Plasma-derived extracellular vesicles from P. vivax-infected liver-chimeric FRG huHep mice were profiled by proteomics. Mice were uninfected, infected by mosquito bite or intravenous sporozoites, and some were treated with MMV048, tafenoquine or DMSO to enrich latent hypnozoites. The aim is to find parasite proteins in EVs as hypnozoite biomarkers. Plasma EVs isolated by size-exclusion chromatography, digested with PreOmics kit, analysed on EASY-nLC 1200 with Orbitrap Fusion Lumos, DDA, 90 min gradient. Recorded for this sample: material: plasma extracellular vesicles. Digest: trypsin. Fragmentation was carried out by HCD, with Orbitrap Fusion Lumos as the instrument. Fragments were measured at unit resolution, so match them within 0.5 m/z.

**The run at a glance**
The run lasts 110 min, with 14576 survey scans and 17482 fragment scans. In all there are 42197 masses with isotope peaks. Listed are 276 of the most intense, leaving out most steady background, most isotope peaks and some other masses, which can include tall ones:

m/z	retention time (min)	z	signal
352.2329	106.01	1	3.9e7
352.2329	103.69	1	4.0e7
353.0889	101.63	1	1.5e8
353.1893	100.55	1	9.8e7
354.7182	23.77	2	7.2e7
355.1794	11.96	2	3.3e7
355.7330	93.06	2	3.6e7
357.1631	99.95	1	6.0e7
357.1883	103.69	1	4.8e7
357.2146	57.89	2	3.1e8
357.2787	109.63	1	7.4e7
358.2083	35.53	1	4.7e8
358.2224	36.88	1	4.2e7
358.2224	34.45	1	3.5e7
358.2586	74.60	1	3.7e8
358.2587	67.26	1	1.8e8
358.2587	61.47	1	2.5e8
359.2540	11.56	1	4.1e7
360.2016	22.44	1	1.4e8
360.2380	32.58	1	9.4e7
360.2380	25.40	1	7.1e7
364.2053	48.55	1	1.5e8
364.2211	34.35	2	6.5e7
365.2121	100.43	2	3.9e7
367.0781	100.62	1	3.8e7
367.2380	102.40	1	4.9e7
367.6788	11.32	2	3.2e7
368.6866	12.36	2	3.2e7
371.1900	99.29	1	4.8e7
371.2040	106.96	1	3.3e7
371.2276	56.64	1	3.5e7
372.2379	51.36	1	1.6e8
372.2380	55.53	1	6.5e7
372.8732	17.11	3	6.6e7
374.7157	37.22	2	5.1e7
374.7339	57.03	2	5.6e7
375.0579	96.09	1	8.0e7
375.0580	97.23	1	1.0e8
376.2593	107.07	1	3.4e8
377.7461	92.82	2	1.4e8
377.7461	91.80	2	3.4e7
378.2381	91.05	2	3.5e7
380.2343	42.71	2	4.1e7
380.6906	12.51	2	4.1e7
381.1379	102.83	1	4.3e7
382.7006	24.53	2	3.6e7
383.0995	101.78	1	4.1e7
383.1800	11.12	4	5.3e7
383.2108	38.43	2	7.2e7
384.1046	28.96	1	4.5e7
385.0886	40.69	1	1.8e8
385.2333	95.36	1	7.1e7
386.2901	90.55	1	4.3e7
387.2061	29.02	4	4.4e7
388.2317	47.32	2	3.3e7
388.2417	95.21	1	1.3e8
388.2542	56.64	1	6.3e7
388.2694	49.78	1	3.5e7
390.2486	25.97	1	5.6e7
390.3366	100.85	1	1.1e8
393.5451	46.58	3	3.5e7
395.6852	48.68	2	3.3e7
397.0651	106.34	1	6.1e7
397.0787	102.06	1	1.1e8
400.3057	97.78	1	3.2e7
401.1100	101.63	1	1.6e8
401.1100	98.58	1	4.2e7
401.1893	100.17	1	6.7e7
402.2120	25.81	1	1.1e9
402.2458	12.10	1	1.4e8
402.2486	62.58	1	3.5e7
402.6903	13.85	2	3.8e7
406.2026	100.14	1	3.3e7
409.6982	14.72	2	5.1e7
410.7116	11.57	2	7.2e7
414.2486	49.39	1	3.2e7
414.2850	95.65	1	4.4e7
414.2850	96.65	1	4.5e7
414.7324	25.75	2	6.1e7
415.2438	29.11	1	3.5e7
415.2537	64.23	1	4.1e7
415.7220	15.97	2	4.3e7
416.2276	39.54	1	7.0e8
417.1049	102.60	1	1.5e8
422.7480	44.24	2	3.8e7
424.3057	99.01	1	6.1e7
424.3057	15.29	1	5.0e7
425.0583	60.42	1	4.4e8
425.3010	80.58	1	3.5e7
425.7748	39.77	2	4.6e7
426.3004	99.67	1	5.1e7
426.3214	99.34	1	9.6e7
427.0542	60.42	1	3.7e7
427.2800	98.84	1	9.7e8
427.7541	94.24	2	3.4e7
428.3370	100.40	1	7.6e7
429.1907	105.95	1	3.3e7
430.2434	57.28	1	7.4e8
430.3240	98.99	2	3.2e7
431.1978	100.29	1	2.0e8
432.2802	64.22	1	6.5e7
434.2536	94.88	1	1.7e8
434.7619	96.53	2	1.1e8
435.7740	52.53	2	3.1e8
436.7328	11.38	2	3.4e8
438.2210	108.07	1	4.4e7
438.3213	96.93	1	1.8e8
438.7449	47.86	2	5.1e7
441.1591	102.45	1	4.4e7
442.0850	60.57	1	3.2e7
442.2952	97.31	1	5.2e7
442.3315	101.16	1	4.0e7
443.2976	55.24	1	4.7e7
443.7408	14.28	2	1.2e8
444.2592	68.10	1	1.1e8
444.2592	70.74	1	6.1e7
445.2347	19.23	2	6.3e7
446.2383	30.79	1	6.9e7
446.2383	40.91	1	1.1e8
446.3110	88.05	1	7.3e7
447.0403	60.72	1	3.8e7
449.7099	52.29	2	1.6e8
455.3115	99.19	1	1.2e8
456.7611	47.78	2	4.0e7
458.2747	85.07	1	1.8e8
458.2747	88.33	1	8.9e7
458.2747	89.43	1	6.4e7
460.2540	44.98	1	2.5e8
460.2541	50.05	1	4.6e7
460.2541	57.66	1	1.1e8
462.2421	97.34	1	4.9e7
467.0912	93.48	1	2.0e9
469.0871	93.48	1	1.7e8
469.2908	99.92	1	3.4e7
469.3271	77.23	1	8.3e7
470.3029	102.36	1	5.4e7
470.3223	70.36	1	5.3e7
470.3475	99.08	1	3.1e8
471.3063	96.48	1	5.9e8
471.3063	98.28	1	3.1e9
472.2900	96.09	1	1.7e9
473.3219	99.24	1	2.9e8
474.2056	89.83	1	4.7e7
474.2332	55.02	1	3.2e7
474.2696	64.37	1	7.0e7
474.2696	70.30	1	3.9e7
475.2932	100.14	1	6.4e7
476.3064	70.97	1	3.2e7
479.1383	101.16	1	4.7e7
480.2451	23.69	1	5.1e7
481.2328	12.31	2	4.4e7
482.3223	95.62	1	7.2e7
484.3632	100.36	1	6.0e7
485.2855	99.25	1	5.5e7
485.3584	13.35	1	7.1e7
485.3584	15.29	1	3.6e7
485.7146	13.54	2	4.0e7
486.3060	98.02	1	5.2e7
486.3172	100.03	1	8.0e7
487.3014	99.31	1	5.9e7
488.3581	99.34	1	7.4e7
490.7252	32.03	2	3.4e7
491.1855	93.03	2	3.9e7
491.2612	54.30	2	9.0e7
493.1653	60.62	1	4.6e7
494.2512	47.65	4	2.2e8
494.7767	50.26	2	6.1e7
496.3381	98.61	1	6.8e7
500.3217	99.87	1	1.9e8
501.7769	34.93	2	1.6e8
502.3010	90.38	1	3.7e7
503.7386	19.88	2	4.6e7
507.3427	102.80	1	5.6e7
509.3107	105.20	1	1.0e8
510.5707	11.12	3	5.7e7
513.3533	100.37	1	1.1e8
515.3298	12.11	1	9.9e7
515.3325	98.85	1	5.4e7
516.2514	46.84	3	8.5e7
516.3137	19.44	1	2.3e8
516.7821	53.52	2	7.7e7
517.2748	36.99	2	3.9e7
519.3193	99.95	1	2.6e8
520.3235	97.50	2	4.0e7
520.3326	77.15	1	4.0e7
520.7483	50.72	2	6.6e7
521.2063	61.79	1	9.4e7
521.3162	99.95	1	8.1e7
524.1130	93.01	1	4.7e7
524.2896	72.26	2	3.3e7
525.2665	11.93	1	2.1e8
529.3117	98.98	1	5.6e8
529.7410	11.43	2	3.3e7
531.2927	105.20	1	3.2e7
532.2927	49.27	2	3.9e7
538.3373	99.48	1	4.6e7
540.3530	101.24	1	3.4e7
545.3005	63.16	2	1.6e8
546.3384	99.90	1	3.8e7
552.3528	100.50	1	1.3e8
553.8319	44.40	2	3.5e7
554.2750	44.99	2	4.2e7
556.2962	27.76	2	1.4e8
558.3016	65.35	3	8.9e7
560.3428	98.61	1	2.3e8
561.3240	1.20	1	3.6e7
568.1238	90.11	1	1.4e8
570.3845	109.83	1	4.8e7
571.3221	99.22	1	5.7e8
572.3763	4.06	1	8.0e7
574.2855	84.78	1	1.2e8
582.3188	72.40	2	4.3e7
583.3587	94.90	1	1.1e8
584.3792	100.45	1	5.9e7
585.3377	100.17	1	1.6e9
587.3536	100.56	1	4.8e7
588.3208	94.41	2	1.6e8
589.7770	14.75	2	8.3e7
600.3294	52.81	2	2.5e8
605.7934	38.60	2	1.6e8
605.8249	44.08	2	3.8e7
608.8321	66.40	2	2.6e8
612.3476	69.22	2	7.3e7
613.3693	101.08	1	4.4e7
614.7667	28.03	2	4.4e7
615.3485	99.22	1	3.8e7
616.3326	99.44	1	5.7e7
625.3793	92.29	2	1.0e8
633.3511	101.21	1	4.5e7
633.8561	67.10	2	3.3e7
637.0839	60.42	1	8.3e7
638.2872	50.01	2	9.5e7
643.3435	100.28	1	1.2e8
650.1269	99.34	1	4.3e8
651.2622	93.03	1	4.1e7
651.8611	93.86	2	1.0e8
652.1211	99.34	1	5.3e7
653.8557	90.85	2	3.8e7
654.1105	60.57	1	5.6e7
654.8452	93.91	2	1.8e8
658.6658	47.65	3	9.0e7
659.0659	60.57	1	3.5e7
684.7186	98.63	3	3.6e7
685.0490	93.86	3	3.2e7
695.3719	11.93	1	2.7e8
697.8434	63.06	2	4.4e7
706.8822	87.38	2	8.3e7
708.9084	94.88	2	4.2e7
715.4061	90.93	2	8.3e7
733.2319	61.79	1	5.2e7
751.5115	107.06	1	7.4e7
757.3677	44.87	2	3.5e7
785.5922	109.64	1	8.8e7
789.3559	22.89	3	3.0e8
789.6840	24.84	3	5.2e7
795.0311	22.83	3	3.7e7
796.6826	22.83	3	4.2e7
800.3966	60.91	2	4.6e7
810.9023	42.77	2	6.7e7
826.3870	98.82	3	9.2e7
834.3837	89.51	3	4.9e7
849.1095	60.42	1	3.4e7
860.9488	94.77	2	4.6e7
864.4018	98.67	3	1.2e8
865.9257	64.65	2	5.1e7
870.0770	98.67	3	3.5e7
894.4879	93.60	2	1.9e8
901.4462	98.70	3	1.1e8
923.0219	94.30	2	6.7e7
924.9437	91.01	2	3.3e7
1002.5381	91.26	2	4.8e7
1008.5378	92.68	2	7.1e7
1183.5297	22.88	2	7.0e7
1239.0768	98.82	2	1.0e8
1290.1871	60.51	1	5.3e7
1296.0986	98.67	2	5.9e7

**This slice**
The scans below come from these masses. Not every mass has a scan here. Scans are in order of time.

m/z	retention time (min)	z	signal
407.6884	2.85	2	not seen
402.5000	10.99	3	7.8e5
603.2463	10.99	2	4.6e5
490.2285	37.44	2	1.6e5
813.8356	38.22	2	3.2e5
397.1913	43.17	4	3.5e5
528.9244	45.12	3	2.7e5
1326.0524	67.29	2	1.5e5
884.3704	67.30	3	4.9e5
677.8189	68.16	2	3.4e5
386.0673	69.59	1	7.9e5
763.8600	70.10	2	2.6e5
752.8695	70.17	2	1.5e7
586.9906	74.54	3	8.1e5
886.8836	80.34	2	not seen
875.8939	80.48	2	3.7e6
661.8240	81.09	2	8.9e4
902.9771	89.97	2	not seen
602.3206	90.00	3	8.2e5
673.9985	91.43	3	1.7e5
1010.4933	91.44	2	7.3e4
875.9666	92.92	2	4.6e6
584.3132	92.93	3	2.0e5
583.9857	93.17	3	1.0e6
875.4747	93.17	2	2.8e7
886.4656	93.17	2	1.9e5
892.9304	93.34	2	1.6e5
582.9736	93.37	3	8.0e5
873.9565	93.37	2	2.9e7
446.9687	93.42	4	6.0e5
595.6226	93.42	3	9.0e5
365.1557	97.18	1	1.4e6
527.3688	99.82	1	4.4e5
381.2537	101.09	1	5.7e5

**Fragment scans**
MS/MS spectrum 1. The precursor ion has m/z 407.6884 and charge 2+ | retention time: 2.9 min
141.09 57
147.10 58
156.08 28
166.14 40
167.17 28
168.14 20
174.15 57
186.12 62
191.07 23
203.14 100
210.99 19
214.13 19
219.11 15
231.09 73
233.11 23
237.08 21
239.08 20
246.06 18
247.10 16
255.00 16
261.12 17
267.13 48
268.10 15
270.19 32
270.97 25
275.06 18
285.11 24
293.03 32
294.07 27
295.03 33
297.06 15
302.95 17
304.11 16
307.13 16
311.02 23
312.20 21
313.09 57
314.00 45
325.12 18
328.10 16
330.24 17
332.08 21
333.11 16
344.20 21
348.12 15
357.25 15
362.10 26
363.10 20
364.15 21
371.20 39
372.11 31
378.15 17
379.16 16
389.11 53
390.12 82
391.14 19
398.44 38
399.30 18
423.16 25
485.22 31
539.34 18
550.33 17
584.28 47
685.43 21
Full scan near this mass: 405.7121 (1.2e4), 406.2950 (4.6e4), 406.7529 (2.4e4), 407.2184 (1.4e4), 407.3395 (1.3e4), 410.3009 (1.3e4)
Best hit: TEVNTNH - 99%
Labelled peaks: 156.08 = y1 | 203.14 = a2 | 231.09 = b2 | 270.19 = y2 | 330.24 = b3 | 357.25 = y6(2+) | 371.20 = y3 | 398.44 = precursor-18(2+) | 485.22 = y4 | 584.28 = y5

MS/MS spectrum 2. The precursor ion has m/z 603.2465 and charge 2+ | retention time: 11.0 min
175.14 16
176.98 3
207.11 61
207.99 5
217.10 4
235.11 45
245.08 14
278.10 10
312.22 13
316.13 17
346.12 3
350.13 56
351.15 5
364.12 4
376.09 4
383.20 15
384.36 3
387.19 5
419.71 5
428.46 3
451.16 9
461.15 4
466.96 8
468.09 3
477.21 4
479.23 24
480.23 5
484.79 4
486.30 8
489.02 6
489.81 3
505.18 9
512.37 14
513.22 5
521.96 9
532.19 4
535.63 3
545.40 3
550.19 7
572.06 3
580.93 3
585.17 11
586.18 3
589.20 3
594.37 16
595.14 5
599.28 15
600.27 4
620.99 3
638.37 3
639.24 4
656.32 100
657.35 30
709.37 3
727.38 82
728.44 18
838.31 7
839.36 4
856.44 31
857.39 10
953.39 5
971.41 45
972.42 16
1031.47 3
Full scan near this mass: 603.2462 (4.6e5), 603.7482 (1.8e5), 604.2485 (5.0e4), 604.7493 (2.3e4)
Best hit: M(diox)ADEAGSEAHR - 90%
Labelled peaks: 175.14 = y1 | 207.11 = a2 | 217.10 = b2-18 | 235.11 = b2 | 312.22 = y2 | 350.13 = b3 | 351.15 = b3 iso1 | 383.20 = y3 | 384.36 = y3 iso1 | 451.16 = a4 | 461.15 = b4-18 | 479.23 = b4 | 480.23 = b4 iso1 | 486.30 = y9(2+) | 512.37 = y4 | 513.22 = y4 iso1 | 521.96 = y10(2+) | 532.19 = b5-18 | 550.19 = b5 | 589.20 = b6-18 | 594.37 = precursor-18(2+) | 599.28 = y5 | 600.27 = y5 iso1 | 638.37 = y6-18 | 639.24 = y6-17 | 656.32 = y6 | 657.35 = y6 iso1 | 709.37 = y7-18 | 727.38 = y7 | 728.44 = y7 iso1 | 838.31 = y8-18 | 856.44 = y8 | 857.39 = y8 iso1 | 953.39 = y9-18 | 971.41 = y9 | 972.42 = y9 iso1 | 1031.47 = b10

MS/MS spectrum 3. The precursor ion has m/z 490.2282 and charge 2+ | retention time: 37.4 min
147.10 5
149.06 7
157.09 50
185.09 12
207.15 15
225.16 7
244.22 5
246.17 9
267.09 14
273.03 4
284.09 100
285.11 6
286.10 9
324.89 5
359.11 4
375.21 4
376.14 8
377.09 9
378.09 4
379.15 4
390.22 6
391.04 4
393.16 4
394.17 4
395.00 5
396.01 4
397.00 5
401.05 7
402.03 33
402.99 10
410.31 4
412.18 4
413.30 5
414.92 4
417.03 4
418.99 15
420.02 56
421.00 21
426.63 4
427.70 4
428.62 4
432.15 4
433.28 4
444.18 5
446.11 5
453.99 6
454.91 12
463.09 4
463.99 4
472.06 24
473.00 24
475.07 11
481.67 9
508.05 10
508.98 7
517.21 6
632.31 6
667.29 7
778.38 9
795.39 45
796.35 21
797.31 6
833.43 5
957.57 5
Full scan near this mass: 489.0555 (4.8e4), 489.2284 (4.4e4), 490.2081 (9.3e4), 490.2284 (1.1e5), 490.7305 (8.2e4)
Best hit: unassigned

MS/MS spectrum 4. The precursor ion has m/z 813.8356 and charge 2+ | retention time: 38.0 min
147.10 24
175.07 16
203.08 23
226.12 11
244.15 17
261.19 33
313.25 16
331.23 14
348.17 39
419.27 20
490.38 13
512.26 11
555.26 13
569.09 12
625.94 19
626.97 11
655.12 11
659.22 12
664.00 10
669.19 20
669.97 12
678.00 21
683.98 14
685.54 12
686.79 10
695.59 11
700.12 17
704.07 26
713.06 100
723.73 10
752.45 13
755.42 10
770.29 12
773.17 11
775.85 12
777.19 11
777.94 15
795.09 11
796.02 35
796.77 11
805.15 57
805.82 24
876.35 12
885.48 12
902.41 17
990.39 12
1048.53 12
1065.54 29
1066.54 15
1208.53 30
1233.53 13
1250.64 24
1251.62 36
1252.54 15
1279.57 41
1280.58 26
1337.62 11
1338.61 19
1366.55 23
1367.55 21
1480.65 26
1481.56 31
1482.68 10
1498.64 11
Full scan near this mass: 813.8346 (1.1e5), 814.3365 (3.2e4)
Best hit: SDSSGQYENFAASNK, carrying a sodium ion in place of a proton (+21.982 Da) at an undetermined site - 90%
Labelled peaks: 147.10 = y1 | 175.07 = a2 | 203.08 = b2 | 244.15 = y2-17 | 261.19 = y2 | 331.23 = y3-17 | 348.17 = y3 | 419.27 = y4 | 490.38 = y5 | 625.94 = y11(2+) | 713.06 = y13(2+) | 770.29 = y14(2+) | 805.15 = precursor-18(2+) | 876.35 = b8 | 902.41 = y8 | 990.39 = b9 | 1065.54 = y9 | 1066.54 = y9 iso1 | 1208.53 = b11 | 1233.53 = y11-17 | 1250.64 = y11 | 1279.57 = b12 | 1280.58 = b12 iso1 | 1337.62 = y12 | 1338.61 = a13 | 1366.55 = b13 | 1367.55 = b13 iso1 | 1480.65 = b14

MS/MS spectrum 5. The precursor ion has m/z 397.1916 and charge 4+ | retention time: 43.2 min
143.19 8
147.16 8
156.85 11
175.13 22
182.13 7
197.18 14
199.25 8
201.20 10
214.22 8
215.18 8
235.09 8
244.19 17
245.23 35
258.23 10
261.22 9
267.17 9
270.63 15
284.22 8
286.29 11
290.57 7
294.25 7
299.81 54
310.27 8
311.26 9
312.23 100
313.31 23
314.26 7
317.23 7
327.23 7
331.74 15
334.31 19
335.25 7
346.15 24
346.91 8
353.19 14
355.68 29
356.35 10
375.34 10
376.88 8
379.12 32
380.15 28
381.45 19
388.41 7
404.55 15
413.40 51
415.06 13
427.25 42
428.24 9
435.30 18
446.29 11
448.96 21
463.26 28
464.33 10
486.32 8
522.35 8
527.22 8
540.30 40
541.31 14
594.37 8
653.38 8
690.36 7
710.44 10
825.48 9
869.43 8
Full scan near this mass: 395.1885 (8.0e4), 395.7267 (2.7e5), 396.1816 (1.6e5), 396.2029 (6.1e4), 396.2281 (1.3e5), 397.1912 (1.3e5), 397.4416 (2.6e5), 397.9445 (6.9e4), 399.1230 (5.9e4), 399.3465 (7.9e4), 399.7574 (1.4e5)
Best hit: M(ox)LHEYAN(deam)GLLDHR - 98%
Labelled peaks: 156.85 = y2(2+) | 175.13 = y1 | 214.22 = y3(2+) | 261.22 = b2 | 294.25 = y2-18 | 299.81 = y8(3+) | 312.23 = y2 | 327.23 = y5(2+) | 355.68 = y6(2+) | 381.45 = b6(2+) | 413.40 = y7(2+) | 427.25 = y3 | 428.24 = y3 iso1 | 448.96 = y8(2+) | 522.35 = y4-18 | 527.22 = b4 | 540.30 = y4 | 541.31 = y4 iso1 | 653.38 = y5 | 690.36 = b5 | 710.44 = y6 | 825.48 = y7

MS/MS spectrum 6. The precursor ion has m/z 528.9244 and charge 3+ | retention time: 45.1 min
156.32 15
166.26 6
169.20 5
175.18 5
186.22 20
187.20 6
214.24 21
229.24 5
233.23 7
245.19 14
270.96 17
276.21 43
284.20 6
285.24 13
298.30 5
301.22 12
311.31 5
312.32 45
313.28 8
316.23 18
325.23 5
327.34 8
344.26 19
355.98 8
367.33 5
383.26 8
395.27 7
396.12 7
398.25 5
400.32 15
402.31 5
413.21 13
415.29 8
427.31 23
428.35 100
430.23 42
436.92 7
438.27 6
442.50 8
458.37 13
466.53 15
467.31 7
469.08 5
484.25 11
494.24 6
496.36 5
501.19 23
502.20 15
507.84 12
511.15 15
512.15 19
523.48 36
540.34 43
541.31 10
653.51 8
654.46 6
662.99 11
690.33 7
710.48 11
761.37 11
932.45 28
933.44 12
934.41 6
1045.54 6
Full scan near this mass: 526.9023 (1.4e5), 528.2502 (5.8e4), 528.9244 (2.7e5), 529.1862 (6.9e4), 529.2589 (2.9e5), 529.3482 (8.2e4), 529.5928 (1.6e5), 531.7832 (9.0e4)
Relative to scan 5, this peptide measures about 0.99 Da lighter. Shared peaks include scan 5's y3, y3(2+), y4, y5, y5(2+), y6, y6(2+) and y7(2+).
Best hit: M(ox)LHEYANGLLDHR - 99%
Labelled peaks: 175.18 = y1 | 214.24 = y3(2+) | 233.23 = a2 | 270.96 = y4(2+) | 312.32 = y2 | 327.34 = y5(2+) | 355.98 = y6(2+) | 398.25 = b3 | 413.21 = y7(2+) | 427.31 = y3 | 438.27 = b7(2+) | 442.50 = y11(3+) | 540.34 = y4 | 541.31 = y4 iso1 | 653.51 = y5 | 662.99 = y11(2+) | 690.33 = b5 | 710.48 = y6 | 761.37 = b6 | 932.45 = b8 | 933.44 = b8 iso1 | 1045.54 = b9

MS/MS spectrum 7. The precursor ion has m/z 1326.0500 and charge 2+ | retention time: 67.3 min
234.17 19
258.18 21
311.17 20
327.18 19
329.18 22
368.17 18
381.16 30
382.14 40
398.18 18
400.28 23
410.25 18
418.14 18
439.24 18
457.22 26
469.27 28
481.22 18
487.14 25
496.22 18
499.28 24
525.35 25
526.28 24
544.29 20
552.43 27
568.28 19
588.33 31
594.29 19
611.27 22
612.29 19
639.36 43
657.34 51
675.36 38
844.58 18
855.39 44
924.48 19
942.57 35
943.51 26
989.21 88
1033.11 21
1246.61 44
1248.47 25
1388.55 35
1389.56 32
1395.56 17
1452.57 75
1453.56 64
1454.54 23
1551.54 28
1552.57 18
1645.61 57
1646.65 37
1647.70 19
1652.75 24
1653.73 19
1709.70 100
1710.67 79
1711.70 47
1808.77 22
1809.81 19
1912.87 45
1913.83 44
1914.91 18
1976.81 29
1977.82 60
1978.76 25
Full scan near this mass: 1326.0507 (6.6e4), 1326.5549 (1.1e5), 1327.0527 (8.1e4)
Best hit: GISTSAASPAVGTVGM(ox)DM(diox)DEDDDFSK - 85%
Labelled peaks: 234.17 = y2 | 258.18 = b3 | 381.16 = y3 | 496.22 = y4 | 499.28 = b6-18 | 588.33 = b7 | 594.29 = y5-17 | 611.27 = y5 | 657.34 = b8-18 | 675.36 = b8 | 855.39 = y7 | 924.48 = b11-18 | 942.57 = b11 | 943.51 = b11 iso1 | 989.21 = y18(2+) | 1248.47 = y10 | 1395.56 = y11 | 1452.57 = y12 | 1453.56 = y12 iso1 | 1551.54 = y13 | 1552.57 = y13 iso1 | 1652.75 = y14 | 1653.73 = y14 iso1 | 1709.70 = y15 | 1710.67 = y15 iso1 | 1808.77 = y16 | 1809.81 = y16 iso1 | 1976.81 = y18

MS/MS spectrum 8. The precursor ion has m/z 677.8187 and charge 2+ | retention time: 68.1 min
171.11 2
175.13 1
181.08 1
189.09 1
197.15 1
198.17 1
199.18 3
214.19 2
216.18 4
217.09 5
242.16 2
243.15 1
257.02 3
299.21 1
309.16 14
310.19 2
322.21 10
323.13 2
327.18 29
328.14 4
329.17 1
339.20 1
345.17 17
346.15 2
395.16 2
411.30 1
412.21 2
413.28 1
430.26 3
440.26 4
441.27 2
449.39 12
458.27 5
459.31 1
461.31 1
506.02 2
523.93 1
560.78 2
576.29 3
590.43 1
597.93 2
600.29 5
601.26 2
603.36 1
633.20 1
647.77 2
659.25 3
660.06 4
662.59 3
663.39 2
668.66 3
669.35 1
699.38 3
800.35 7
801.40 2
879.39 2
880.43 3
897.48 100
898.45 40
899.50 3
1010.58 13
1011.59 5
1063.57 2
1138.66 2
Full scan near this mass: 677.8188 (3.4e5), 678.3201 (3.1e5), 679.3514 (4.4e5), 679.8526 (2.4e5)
Best hit: ESQLPTVM(diox)DFR - 90%
Labelled peaks: 175.13 = y1 | 199.18 = b2-18 | 217.09 = b2 | 322.21 = y2 | 327.18 = b3-18 | 345.17 = b3 | 430.26 = a4 | 440.26 = b4-18 | 449.39 = y7(2+) | 458.27 = b4 | 459.31 = b4 iso1 | 506.02 = y8(2+) | 560.78 = y9-18(2+) | 600.29 = y4 | 601.26 = y4 iso1 | 699.38 = y5 | 800.35 = y6 | 801.40 = y6 iso1 | 879.39 = y7-18 | 880.43 = y7-17 | 897.48 = y7 | 898.45 = y7 iso1 | 1010.58 = y8 | 1011.59 = y8 iso1

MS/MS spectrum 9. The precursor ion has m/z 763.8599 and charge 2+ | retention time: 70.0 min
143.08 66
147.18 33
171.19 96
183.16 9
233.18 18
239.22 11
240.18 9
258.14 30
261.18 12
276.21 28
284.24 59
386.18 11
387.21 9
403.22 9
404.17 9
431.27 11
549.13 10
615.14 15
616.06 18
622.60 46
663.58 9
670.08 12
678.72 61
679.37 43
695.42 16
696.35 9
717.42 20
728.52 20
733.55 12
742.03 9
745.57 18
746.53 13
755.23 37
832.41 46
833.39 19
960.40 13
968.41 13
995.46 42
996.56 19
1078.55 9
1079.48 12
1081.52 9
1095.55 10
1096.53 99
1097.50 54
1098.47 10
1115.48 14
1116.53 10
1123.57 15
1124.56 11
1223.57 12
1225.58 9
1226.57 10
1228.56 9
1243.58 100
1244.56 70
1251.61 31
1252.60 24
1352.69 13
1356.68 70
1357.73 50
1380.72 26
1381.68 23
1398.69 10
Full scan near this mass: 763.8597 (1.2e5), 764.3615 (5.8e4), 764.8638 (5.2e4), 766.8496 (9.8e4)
Best hit: AVLFTYDQYQEK plus a sodium ion in place of a proton (+21.982 Da), site not determined - 90%
Labelled peaks: 143.08 = a2 | 147.18 = y1 | 171.19 = b2 | 276.21 = y2 | 284.24 = b3 | 386.18 = y3-18 | 431.27 = b4 | 622.60 = y9(2+) | 678.72 = y10(2+) | 695.42 = y5 or b6 | 728.52 = y11(2+) | 755.23 = precursor-18(2+) | 832.41 = y6 | 833.39 = y6 iso1 | 960.40 = b8 | 995.46 = y7 | 996.56 = y7 iso1 | 1079.48 = y8-17 | 1095.55 = a9 | 1096.53 = y8 | 1097.50 = y8 iso1 | 1123.57 = b9 | 1124.56 = b9 iso1 | 1225.58 = y9-18 | 1226.57 = y9-17 | 1243.58 = y9 | 1244.56 = y9 iso1 | 1251.61 = b10 | 1252.60 = b10 iso1 | 1352.69 = a11 | 1356.68 = y10 | 1357.73 = y10 iso1 | 1380.72 = b11 | 1381.68 = b11 iso1

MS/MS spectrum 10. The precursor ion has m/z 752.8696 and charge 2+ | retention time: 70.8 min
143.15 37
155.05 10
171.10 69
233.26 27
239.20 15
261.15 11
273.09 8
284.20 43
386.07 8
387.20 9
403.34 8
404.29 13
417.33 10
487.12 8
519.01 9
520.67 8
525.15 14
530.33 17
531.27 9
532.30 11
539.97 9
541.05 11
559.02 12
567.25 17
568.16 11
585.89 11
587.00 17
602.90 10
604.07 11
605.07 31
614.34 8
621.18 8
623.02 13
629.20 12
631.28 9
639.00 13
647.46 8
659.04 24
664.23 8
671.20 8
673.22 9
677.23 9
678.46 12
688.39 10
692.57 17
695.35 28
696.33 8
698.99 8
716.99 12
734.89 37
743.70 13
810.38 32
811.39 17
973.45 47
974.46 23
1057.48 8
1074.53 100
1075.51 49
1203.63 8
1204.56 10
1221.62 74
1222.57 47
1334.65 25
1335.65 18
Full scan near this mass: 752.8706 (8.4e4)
Compared with scan 9, this peptide measures about 21.98 Da lighter. Recurring here: scan 9's b2 and b3. Shifted by that mass: that scan's y6 to 810.38, y7 to 973.45, y8 to 1074.53, y9 to 1221.62, y10 to 1334.65.
Best hit: AVLFTYDQYQEK - 99%
Labelled peaks: 143.15 = a2 | 171.10 = b2 | 284.20 = b3 | 387.20 = y3-17 | 403.34 = a4 | 404.29 = y3 | 532.30 = b5 | 567.25 = y4 | 695.35 = y5 or b6 | 743.70 = precursor-18(2+) | 810.38 = y6 | 811.39 = y6 iso1 | 973.45 = y7 | 974.46 = y7 iso1 | 1057.48 = y8-17 | 1074.53 = y8 | 1075.51 = y8 iso1 | 1204.56 = y9-17 | 1221.62 = y9 | 1222.57 = y9 iso1 | 1334.65 = y10 | 1335.65 = y10 iso1

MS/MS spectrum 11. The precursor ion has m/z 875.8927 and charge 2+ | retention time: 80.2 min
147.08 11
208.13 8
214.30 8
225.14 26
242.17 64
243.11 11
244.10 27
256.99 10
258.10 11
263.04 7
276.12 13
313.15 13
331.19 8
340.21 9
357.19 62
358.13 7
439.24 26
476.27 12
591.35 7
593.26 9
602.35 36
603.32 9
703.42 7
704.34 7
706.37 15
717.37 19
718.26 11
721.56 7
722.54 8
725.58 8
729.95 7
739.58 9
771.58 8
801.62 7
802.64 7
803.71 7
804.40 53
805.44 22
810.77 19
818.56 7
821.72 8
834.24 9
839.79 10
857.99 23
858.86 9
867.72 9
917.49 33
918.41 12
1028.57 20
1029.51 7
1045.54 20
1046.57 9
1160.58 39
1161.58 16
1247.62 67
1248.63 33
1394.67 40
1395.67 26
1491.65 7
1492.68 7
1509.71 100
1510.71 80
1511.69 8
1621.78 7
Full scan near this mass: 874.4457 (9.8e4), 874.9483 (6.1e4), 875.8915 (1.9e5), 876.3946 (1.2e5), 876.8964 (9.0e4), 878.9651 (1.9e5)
Best hit: LQDFSDQLSDYYEK - 99%
Labelled peaks: 147.08 = y1 | 214.30 = a2 | 225.14 = b2-17 | 242.17 = b2 | 258.10 = y2-18 | 276.12 = y2 | 340.21 = b3-17 | 357.19 = b3 | 358.13 = b3 iso1 | 439.24 = y3 | 476.27 = a4 | 591.35 = b5 | 602.35 = y4 | 603.32 = y4 iso1 | 706.37 = b6 | 717.37 = y5 | 718.26 = y5 iso1 | 804.40 = y6 | 805.44 = y6 iso1 | 917.49 = y7 | 918.41 = y7 iso1 | 1028.57 = y8-17 | 1029.51 = y8-17 iso1 | 1045.54 = y8 | 1046.57 = y8 iso1 | 1160.58 = y9 | 1161.58 = y9 iso1 | 1247.62 = y10 | 1248.63 = y10 iso1 | 1394.67 = y11 | 1395.67 = y11 iso1 | 1491.65 = y12-18 | 1492.68 = y12-17 | 1509.71 = y12 | 1510.71 = y12 iso1

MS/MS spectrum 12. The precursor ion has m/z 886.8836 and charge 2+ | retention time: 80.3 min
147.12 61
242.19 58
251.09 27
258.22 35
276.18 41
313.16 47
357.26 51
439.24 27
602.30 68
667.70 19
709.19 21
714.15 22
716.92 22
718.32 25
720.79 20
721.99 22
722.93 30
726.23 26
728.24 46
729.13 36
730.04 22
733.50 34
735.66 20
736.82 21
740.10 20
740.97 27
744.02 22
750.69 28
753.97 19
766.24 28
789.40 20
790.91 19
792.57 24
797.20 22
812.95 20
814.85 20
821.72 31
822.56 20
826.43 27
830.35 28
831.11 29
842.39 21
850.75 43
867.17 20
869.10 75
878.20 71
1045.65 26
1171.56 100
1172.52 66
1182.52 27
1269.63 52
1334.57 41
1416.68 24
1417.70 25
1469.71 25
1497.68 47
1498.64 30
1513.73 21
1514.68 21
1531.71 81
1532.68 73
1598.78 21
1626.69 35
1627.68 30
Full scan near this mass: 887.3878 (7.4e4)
Best hit: unidentified

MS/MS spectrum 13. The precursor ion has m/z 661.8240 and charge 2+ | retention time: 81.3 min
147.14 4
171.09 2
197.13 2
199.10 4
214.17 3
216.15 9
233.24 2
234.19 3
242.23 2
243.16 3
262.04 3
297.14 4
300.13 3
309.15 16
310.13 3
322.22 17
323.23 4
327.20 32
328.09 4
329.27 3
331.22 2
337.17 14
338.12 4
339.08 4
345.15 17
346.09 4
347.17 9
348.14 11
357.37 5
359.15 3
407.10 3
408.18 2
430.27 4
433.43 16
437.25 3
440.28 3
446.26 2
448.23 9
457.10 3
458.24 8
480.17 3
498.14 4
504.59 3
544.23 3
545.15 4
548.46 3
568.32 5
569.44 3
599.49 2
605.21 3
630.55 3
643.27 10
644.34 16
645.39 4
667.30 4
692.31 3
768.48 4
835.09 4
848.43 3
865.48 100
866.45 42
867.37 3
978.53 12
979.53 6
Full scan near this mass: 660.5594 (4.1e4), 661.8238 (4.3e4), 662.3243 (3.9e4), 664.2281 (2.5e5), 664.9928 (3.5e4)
Relative to scan 8, this peptide measures about 31.99 Da lighter. The peaks in common include scan 8's b3, b4 and y2. Moved by the same mass, divided by the ion's charge: that scan's y4 to 568.32, y5 to 667.30, y6 to 768.48, y7 to 865.48, y7(2+) to 433.43.
Best hit: ESQLPTVMDFR - 99%
Labelled peaks: 199.10 = b2-18 | 322.22 = y2 | 327.20 = b3-18 | 345.15 = b3 | 430.27 = a4 | 433.43 = y7(2+) | 437.25 = y3 | 440.28 = b4-18 | 458.24 = b4 | 568.32 = y4 | 667.30 = y5 | 768.48 = y6 | 848.43 = y7-17 | 865.48 = y7 | 866.45 = y7 iso1 | 978.53 = y8 | 979.53 = y8 iso1

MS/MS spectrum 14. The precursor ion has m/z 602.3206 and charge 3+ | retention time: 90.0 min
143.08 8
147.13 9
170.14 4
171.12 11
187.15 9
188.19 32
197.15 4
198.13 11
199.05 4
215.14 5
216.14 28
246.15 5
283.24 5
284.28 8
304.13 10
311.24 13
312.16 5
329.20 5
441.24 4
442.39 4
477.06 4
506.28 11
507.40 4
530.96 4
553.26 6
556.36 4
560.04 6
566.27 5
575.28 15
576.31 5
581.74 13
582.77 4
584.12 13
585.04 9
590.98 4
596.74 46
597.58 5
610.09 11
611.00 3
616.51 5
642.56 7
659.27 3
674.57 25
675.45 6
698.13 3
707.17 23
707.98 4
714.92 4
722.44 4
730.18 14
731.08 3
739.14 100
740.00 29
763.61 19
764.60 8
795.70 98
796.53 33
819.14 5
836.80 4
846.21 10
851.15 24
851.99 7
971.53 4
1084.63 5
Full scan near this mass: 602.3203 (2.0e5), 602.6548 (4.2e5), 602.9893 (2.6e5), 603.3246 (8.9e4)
Best hit: NTIEELNRLTDM(ox)LVK - 99%
Labelled peaks: 147.13 = y1 | 188.19 = a2 | 198.13 = b2-18 | 216.14 = b2 | 246.15 = y2 | 311.24 = b3-18 or y5(2+) | 329.20 = b3 | 441.24 = b4-17 | 506.28 = y4 | 507.40 = y4 iso1 | 553.26 = y9(2+) | 584.12 = b10-18(2+) | 596.74 = precursor-18(3+) | 610.09 = y10(2+) | 674.57 = y11(2+) | 722.44 = y6 | 730.18 = y12-18(2+) | 739.14 = y12(2+) | 795.70 = y13(2+) | 846.21 = y14(2+)

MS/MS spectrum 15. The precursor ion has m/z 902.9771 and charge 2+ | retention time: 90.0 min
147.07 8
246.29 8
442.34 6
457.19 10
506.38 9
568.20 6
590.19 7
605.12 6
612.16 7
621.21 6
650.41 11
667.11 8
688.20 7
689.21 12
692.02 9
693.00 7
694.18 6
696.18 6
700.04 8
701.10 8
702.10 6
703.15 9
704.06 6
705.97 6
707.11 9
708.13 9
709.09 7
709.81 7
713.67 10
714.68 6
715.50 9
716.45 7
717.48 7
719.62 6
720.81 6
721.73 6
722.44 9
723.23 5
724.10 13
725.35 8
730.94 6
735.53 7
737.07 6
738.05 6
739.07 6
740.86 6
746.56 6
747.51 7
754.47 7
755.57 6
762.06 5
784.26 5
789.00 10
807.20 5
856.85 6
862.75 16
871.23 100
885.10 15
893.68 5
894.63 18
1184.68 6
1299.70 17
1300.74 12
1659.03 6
Same neutral mass as scan 14, at another charge and at about the same time. Recurring here: scan 14's y1, y2, y4 and y6.
Best hit: NTIEELNRLTDM(ox)LVK - 99%
Labelled peaks: 147.07 = y1 | 246.29 = y2 | 506.38 = y4 | 650.41 = b11(2+) | 722.44 = y6 | 724.10 = b12(2+) | 1184.68 = b10 | 1299.70 = b11 | 1300.74 = b11 iso1 | 1659.03 = b14

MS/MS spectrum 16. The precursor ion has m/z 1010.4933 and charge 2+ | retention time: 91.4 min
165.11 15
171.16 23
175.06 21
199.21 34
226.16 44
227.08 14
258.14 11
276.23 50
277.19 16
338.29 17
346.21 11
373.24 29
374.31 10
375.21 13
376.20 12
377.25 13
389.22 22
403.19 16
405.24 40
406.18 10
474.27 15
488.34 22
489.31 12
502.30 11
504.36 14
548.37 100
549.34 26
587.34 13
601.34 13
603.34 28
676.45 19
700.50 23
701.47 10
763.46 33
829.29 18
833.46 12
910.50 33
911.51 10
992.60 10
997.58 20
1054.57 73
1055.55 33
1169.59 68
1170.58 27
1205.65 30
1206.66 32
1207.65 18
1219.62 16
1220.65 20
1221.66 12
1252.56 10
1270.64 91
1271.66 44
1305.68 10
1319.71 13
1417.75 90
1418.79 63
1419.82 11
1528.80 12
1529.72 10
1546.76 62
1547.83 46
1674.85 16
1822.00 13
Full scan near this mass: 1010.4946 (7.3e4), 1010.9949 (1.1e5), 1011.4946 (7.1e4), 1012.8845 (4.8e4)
Best hit: VVFQEFTDGSFSQPLYR - 99%
Labelled peaks: 171.16 = a2 | 175.06 = y1 | 199.21 = b2 | 338.29 = y2 | 346.21 = b3 | 474.27 = b4 | 548.37 = y4 | 549.34 = y4 iso1 | 603.34 = b5 | 676.45 = y5 | 700.50 = y12-18(2+) | 763.46 = y6 | 833.46 = b7-18 | 910.50 = y7 | 911.51 = y7 iso1 | 997.58 = y8 | 1054.57 = y9 | 1055.55 = y9 iso1 | 1169.59 = y10 | 1170.58 = y10 iso1 | 1252.56 = y11-18 | 1270.64 = y11 | 1271.66 = y11 iso1 | 1417.75 = y12 | 1418.79 = y12 iso1 | 1528.80 = y13-18 | 1546.76 = y13 | 1547.83 = y13 iso1 | 1674.85 = y14 | 1822.00 = y15

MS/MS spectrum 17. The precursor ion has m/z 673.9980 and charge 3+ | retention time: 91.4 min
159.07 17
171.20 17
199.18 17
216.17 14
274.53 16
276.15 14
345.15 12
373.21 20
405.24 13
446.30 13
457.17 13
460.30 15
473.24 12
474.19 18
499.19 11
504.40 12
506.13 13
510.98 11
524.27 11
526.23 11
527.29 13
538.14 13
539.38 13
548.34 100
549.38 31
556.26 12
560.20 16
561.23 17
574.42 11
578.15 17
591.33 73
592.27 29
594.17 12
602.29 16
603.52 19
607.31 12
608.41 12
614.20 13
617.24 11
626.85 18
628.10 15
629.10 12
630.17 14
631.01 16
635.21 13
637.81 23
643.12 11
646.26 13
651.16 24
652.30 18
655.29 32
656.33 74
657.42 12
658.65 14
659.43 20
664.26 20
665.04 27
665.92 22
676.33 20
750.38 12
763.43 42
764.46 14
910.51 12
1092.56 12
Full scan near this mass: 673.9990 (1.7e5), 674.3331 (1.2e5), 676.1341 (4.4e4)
The same neutral mass as scan 16, in a different charge state and at about the same time. The peaks in common include that scan's b2, y4, y5, y6 and y7.
Best hit: VVFQEFTDGSFSQPLYR - 99%
Labelled peaks: 171.20 = a2 | 199.18 = b2 | 446.30 = a4 | 499.19 = y8(2+) | 548.34 = y4 | 549.38 = y4 iso1 | 676.33 = y5 | 750.38 = b6 | 763.43 = y6 | 764.46 = y6 iso1 | 910.51 = y7 | 1092.56 = b10-18

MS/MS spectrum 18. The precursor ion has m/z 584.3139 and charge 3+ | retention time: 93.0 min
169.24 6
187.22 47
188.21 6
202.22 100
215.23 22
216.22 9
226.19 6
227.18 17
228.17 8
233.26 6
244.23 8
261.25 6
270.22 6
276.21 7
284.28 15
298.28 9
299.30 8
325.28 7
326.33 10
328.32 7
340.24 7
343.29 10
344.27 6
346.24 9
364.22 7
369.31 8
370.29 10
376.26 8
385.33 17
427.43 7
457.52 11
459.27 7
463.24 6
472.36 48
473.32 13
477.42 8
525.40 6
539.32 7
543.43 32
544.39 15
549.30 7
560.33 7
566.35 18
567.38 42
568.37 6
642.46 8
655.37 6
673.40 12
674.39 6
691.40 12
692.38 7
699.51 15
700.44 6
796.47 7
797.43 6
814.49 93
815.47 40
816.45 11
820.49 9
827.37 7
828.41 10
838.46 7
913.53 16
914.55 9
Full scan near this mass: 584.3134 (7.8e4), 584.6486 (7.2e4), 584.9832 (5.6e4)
Best hit: TILFDTFVN(deam)GVAPVEK - 98%
Labelled peaks: 187.22 = a2 | 215.23 = b2 | 276.21 = y2 | 328.32 = b3 | 457.52 = y9(2+) | 472.36 = y4 | 473.32 = y4 iso1 | 525.40 = y5-18 | 543.43 = y5 | 544.39 = y5 iso1 | 642.46 = y6 | 673.40 = b6-18 | 674.39 = b6-18 iso1 | 691.40 = b6 | 692.38 = b6 iso1 | 699.51 = y7 | 700.44 = y7 iso1 | 796.47 = y8-18 | 814.49 = y8 | 815.47 = y8 iso1 | 820.49 = b7-18 | 838.46 = b7 | 913.53 = y9 | 914.55 = y9 iso1

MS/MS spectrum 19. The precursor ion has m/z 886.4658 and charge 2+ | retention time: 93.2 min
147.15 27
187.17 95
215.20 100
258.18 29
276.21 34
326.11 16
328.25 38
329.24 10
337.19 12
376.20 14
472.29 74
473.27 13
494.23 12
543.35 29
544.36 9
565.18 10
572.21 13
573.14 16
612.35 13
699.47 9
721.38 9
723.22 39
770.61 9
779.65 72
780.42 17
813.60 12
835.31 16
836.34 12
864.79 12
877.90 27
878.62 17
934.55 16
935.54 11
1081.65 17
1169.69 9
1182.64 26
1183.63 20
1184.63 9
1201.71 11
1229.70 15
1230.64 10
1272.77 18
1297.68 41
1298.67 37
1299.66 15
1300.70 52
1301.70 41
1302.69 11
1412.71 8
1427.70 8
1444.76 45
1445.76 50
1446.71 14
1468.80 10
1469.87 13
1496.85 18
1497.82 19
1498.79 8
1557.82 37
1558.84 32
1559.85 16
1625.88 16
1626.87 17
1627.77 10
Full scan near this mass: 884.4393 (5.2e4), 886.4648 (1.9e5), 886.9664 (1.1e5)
Best hit: not identified

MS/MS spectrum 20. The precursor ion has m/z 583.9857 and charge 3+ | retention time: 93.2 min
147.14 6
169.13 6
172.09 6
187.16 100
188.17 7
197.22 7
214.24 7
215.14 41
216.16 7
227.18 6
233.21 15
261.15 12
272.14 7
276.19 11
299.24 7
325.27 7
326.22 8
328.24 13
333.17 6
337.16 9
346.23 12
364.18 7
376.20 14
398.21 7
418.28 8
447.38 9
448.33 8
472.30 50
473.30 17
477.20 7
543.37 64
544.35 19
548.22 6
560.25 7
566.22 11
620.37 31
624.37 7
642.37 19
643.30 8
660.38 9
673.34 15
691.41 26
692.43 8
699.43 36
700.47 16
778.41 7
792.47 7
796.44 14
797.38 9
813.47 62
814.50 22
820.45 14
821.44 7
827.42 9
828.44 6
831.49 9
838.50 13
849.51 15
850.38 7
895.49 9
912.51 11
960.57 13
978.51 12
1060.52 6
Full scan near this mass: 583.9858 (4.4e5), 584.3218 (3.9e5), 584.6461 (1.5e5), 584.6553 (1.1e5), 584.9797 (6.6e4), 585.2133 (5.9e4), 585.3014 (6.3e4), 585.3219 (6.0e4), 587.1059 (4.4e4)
Relative to scan 18, the neutral mass is about 0.98 Da lighter. The peaks in common include scan 18's b3, b6, b7, y2, y4, y5, y6 and y7.
Best hit: TILFDTFVNGVAPVEK - 99%
Labelled peaks: 147.14 = y1 | 187.16 = a2 | 197.22 = b2-18 | 215.14 = b2 | 272.14 = y5(2+) | 276.19 = y2 | 328.24 = b3 | 346.23 = b6(2+) | 398.21 = y8-18(2+) | 472.30 = y4 | 473.30 = y4 iso1 | 543.37 = y5 | 544.35 = y5 iso1 | 624.37 = y6-18 | 642.37 = y6 | 643.30 = y6 iso1 | 673.34 = b6-18 | 691.41 = b6 | 692.43 = b6 iso1 | 699.43 = y7 | 700.47 = y7 iso1 | 796.44 = y8-17 | 797.38 = y8-17 iso1 | 813.47 = y8 | 814.50 = y8 iso1 | 820.45 = b7-18 | 821.44 = b7-18 iso1 | 838.50 = b7 | 895.49 = y9-17 | 912.51 = y9

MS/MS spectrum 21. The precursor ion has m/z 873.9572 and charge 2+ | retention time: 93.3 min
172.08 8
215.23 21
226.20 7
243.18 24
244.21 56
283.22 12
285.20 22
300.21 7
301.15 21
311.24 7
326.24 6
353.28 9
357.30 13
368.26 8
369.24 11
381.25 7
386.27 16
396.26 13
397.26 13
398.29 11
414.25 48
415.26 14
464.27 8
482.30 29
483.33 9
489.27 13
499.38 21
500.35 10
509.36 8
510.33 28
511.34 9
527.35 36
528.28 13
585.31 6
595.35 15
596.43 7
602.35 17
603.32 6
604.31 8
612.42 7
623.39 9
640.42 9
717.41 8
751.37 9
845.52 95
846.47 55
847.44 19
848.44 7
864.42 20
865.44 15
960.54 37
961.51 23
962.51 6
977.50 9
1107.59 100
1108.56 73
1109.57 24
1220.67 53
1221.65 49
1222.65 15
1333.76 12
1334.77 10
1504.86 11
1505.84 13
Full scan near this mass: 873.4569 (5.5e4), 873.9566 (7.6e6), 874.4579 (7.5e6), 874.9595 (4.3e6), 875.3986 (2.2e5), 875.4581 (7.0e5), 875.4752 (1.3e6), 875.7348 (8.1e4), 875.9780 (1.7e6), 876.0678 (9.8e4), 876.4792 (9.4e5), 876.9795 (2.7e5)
Best hit: IEGNLIFDPNNYLPK - 99%
Labelled peaks: 215.23 = a2 | 243.18 = b2 | 244.21 = y2 | 283.22 = b3-17 | 300.21 = b3 | 357.30 = y3 | 386.27 = a4 | 396.26 = b4-18 | 414.25 = b4 | 415.26 = b4 iso1 | 499.38 = a5 | 509.36 = b5-18 | 510.33 = b5-17 | 511.34 = b5-17 iso1 | 527.35 = b5 | 528.28 = b5 iso1 | 612.42 = a6 | 623.39 = b6-17 | 640.42 = b6 | 845.52 = y7 | 846.47 = y7 iso1 | 960.54 = y8 | 961.51 = y8 iso1 | 1107.59 = y9 | 1108.56 = y9 iso1 | 1220.67 = y10 | 1221.65 = y10 iso1 | 1333.76 = y11 | 1334.77 = y11 iso1 | 1504.86 = y13

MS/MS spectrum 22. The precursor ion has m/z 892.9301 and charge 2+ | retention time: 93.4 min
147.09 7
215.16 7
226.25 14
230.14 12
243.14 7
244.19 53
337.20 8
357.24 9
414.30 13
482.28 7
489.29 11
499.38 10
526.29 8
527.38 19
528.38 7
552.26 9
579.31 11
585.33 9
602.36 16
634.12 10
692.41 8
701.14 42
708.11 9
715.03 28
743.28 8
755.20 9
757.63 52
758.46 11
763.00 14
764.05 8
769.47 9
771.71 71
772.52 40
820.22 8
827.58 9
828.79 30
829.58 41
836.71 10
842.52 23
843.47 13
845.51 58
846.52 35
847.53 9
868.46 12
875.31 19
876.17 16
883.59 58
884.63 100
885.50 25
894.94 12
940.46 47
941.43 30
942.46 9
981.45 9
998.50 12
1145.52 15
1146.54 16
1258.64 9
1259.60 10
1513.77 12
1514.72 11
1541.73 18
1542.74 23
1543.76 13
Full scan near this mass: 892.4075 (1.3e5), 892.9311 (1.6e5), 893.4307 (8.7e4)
Against scan 21, the neutral mass is about 37.95 Da heavier. Recurring here: that scan's b2, b4, b5, y2, y3 and y7. Shifted by that mass: scan 21's y8 to 998.50, y9 to 1145.52, y10 to 1258.64, y13 to 1542.74.
Best hit: IEGNLIFDPNNYLPK with a calcium ion in place of two protons (+37.947 Da) (unlocalised) - 90%
Labelled peaks: 147.09 = y1 | 215.16 = a2 | 226.25 = y2-18 | 243.14 = b2 | 244.19 = y2 | 357.24 = y3 | 414.30 = b4 | 499.38 = a5 | 527.38 = b5 | 528.38 = b5 iso1 | 763.00 = y13-18(2+) | 769.47 = b7-18 | 771.71 = y13(2+) | 836.71 = y14(2+) | 845.51 = y7 | 846.52 = y7 iso1 | 883.59 = precursor-18(2+) | 940.46 = b8 | 941.43 = b8 iso1 | 981.45 = y8-17 | 998.50 = y8 | 1145.52 = y9 | 1258.64 = y10 | 1513.77 = a13 | 1541.73 = b13 | 1542.74 = y13 | 1543.76 = y13 iso1

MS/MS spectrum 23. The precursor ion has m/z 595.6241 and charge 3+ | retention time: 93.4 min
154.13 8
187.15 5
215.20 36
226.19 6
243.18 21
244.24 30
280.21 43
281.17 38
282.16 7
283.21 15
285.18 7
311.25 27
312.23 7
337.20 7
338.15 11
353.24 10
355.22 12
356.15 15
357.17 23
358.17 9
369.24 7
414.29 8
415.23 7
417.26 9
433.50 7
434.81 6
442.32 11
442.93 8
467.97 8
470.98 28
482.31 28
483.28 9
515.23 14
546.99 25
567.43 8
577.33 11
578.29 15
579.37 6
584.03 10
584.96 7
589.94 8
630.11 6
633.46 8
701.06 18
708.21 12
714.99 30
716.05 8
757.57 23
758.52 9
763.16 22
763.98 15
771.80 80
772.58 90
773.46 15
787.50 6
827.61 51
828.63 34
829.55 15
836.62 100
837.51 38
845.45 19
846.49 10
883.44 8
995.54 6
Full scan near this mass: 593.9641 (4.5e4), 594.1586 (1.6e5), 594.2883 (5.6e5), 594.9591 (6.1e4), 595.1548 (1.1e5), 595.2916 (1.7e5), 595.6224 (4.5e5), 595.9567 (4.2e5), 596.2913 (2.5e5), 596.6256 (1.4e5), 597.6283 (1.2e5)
Against scan 21, the neutral mass is about 37.95 Da heavier. Recurring here: that scan's b2, b4, y2, y3 and y7.
Best hit: IEGNLIFDPNNYLPK with a potassium ion in place of a proton (+37.956 Da) (unlocalised) - 90%
Labelled peaks: 215.20 = a2 | 243.18 = b2 | 244.24 = y2 | 357.17 = y3 | 414.29 = b4 | 470.98 = b8(2+) | 567.43 = b10-18(2+) | 589.94 = precursor-18(3+) | 630.11 = y10(2+) | 633.46 = b11(2+) | 714.99 = b12(2+) | 771.80 = y13(2+) or b13(2+) | 787.50 = b7 | 827.61 = y14-18(2+) | 836.62 = y14(2+) | 845.45 = y7 | 846.49 = y7 iso1

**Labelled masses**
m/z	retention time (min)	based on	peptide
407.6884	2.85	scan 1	TEVNTNH
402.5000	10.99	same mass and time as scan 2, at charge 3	M(diox)ADEAGSEAHR
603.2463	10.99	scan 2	M(diox)ADEAGSEAHR
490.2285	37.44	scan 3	no label
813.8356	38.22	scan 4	SDSSGQYENFAASNK, carrying a sodium ion in place of a proton (+21.982 Da) at an undetermined site
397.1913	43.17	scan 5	M(ox)LHEYAN(deam)GLLDHR
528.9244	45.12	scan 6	M(ox)LHEYANGLLDHR
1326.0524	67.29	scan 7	GISTSAASPAVGTVGM(ox)DM(diox)DEDDDFSK
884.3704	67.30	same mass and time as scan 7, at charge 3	GISTSAASPAVGTVGM(ox)DM(diox)DEDDDFSK
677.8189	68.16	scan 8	ESQLPTVM(diox)DFR
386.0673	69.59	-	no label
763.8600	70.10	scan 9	AVLFTYDQYQEK and a sodium ion in place of a proton (+21.982 Da), position not fixed by the fragments
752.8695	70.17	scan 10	AVLFTYDQYQEK
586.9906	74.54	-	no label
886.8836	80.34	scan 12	no label
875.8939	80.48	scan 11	LQDFSDQLSDYYEK
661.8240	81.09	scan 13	ESQLPTVMDFR
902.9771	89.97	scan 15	NTIEELNRLTDM(ox)LVK
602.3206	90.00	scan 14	NTIEELNRLTDM(ox)LVK
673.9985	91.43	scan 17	VVFQEFTDGSFSQPLYR
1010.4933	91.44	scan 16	VVFQEFTDGSFSQPLYR
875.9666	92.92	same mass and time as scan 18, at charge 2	TILFDTFVN(deam)GVAPVEK
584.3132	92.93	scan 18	TILFDTFVN(deam)GVAPVEK
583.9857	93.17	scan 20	TILFDTFVNGVAPVEK
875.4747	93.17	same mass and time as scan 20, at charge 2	TILFDTFVNGVAPVEK
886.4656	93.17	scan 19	no label
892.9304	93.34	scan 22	IEGNLIFDPNNYLPK + a calcium ion in place of two protons (+37.947 Da) (site open)
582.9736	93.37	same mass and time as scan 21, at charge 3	IEGNLIFDPNNYLPK
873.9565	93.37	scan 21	IEGNLIFDPNNYLPK
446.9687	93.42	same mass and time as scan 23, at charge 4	IEGNLIFDPNNYLPK plus a potassium ion in place of a proton (+37.956 Da), site not determined
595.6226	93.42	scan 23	IEGNLIFDPNNYLPK with a potassium ion in place of a proton (+37.956 Da) (unlocalised)
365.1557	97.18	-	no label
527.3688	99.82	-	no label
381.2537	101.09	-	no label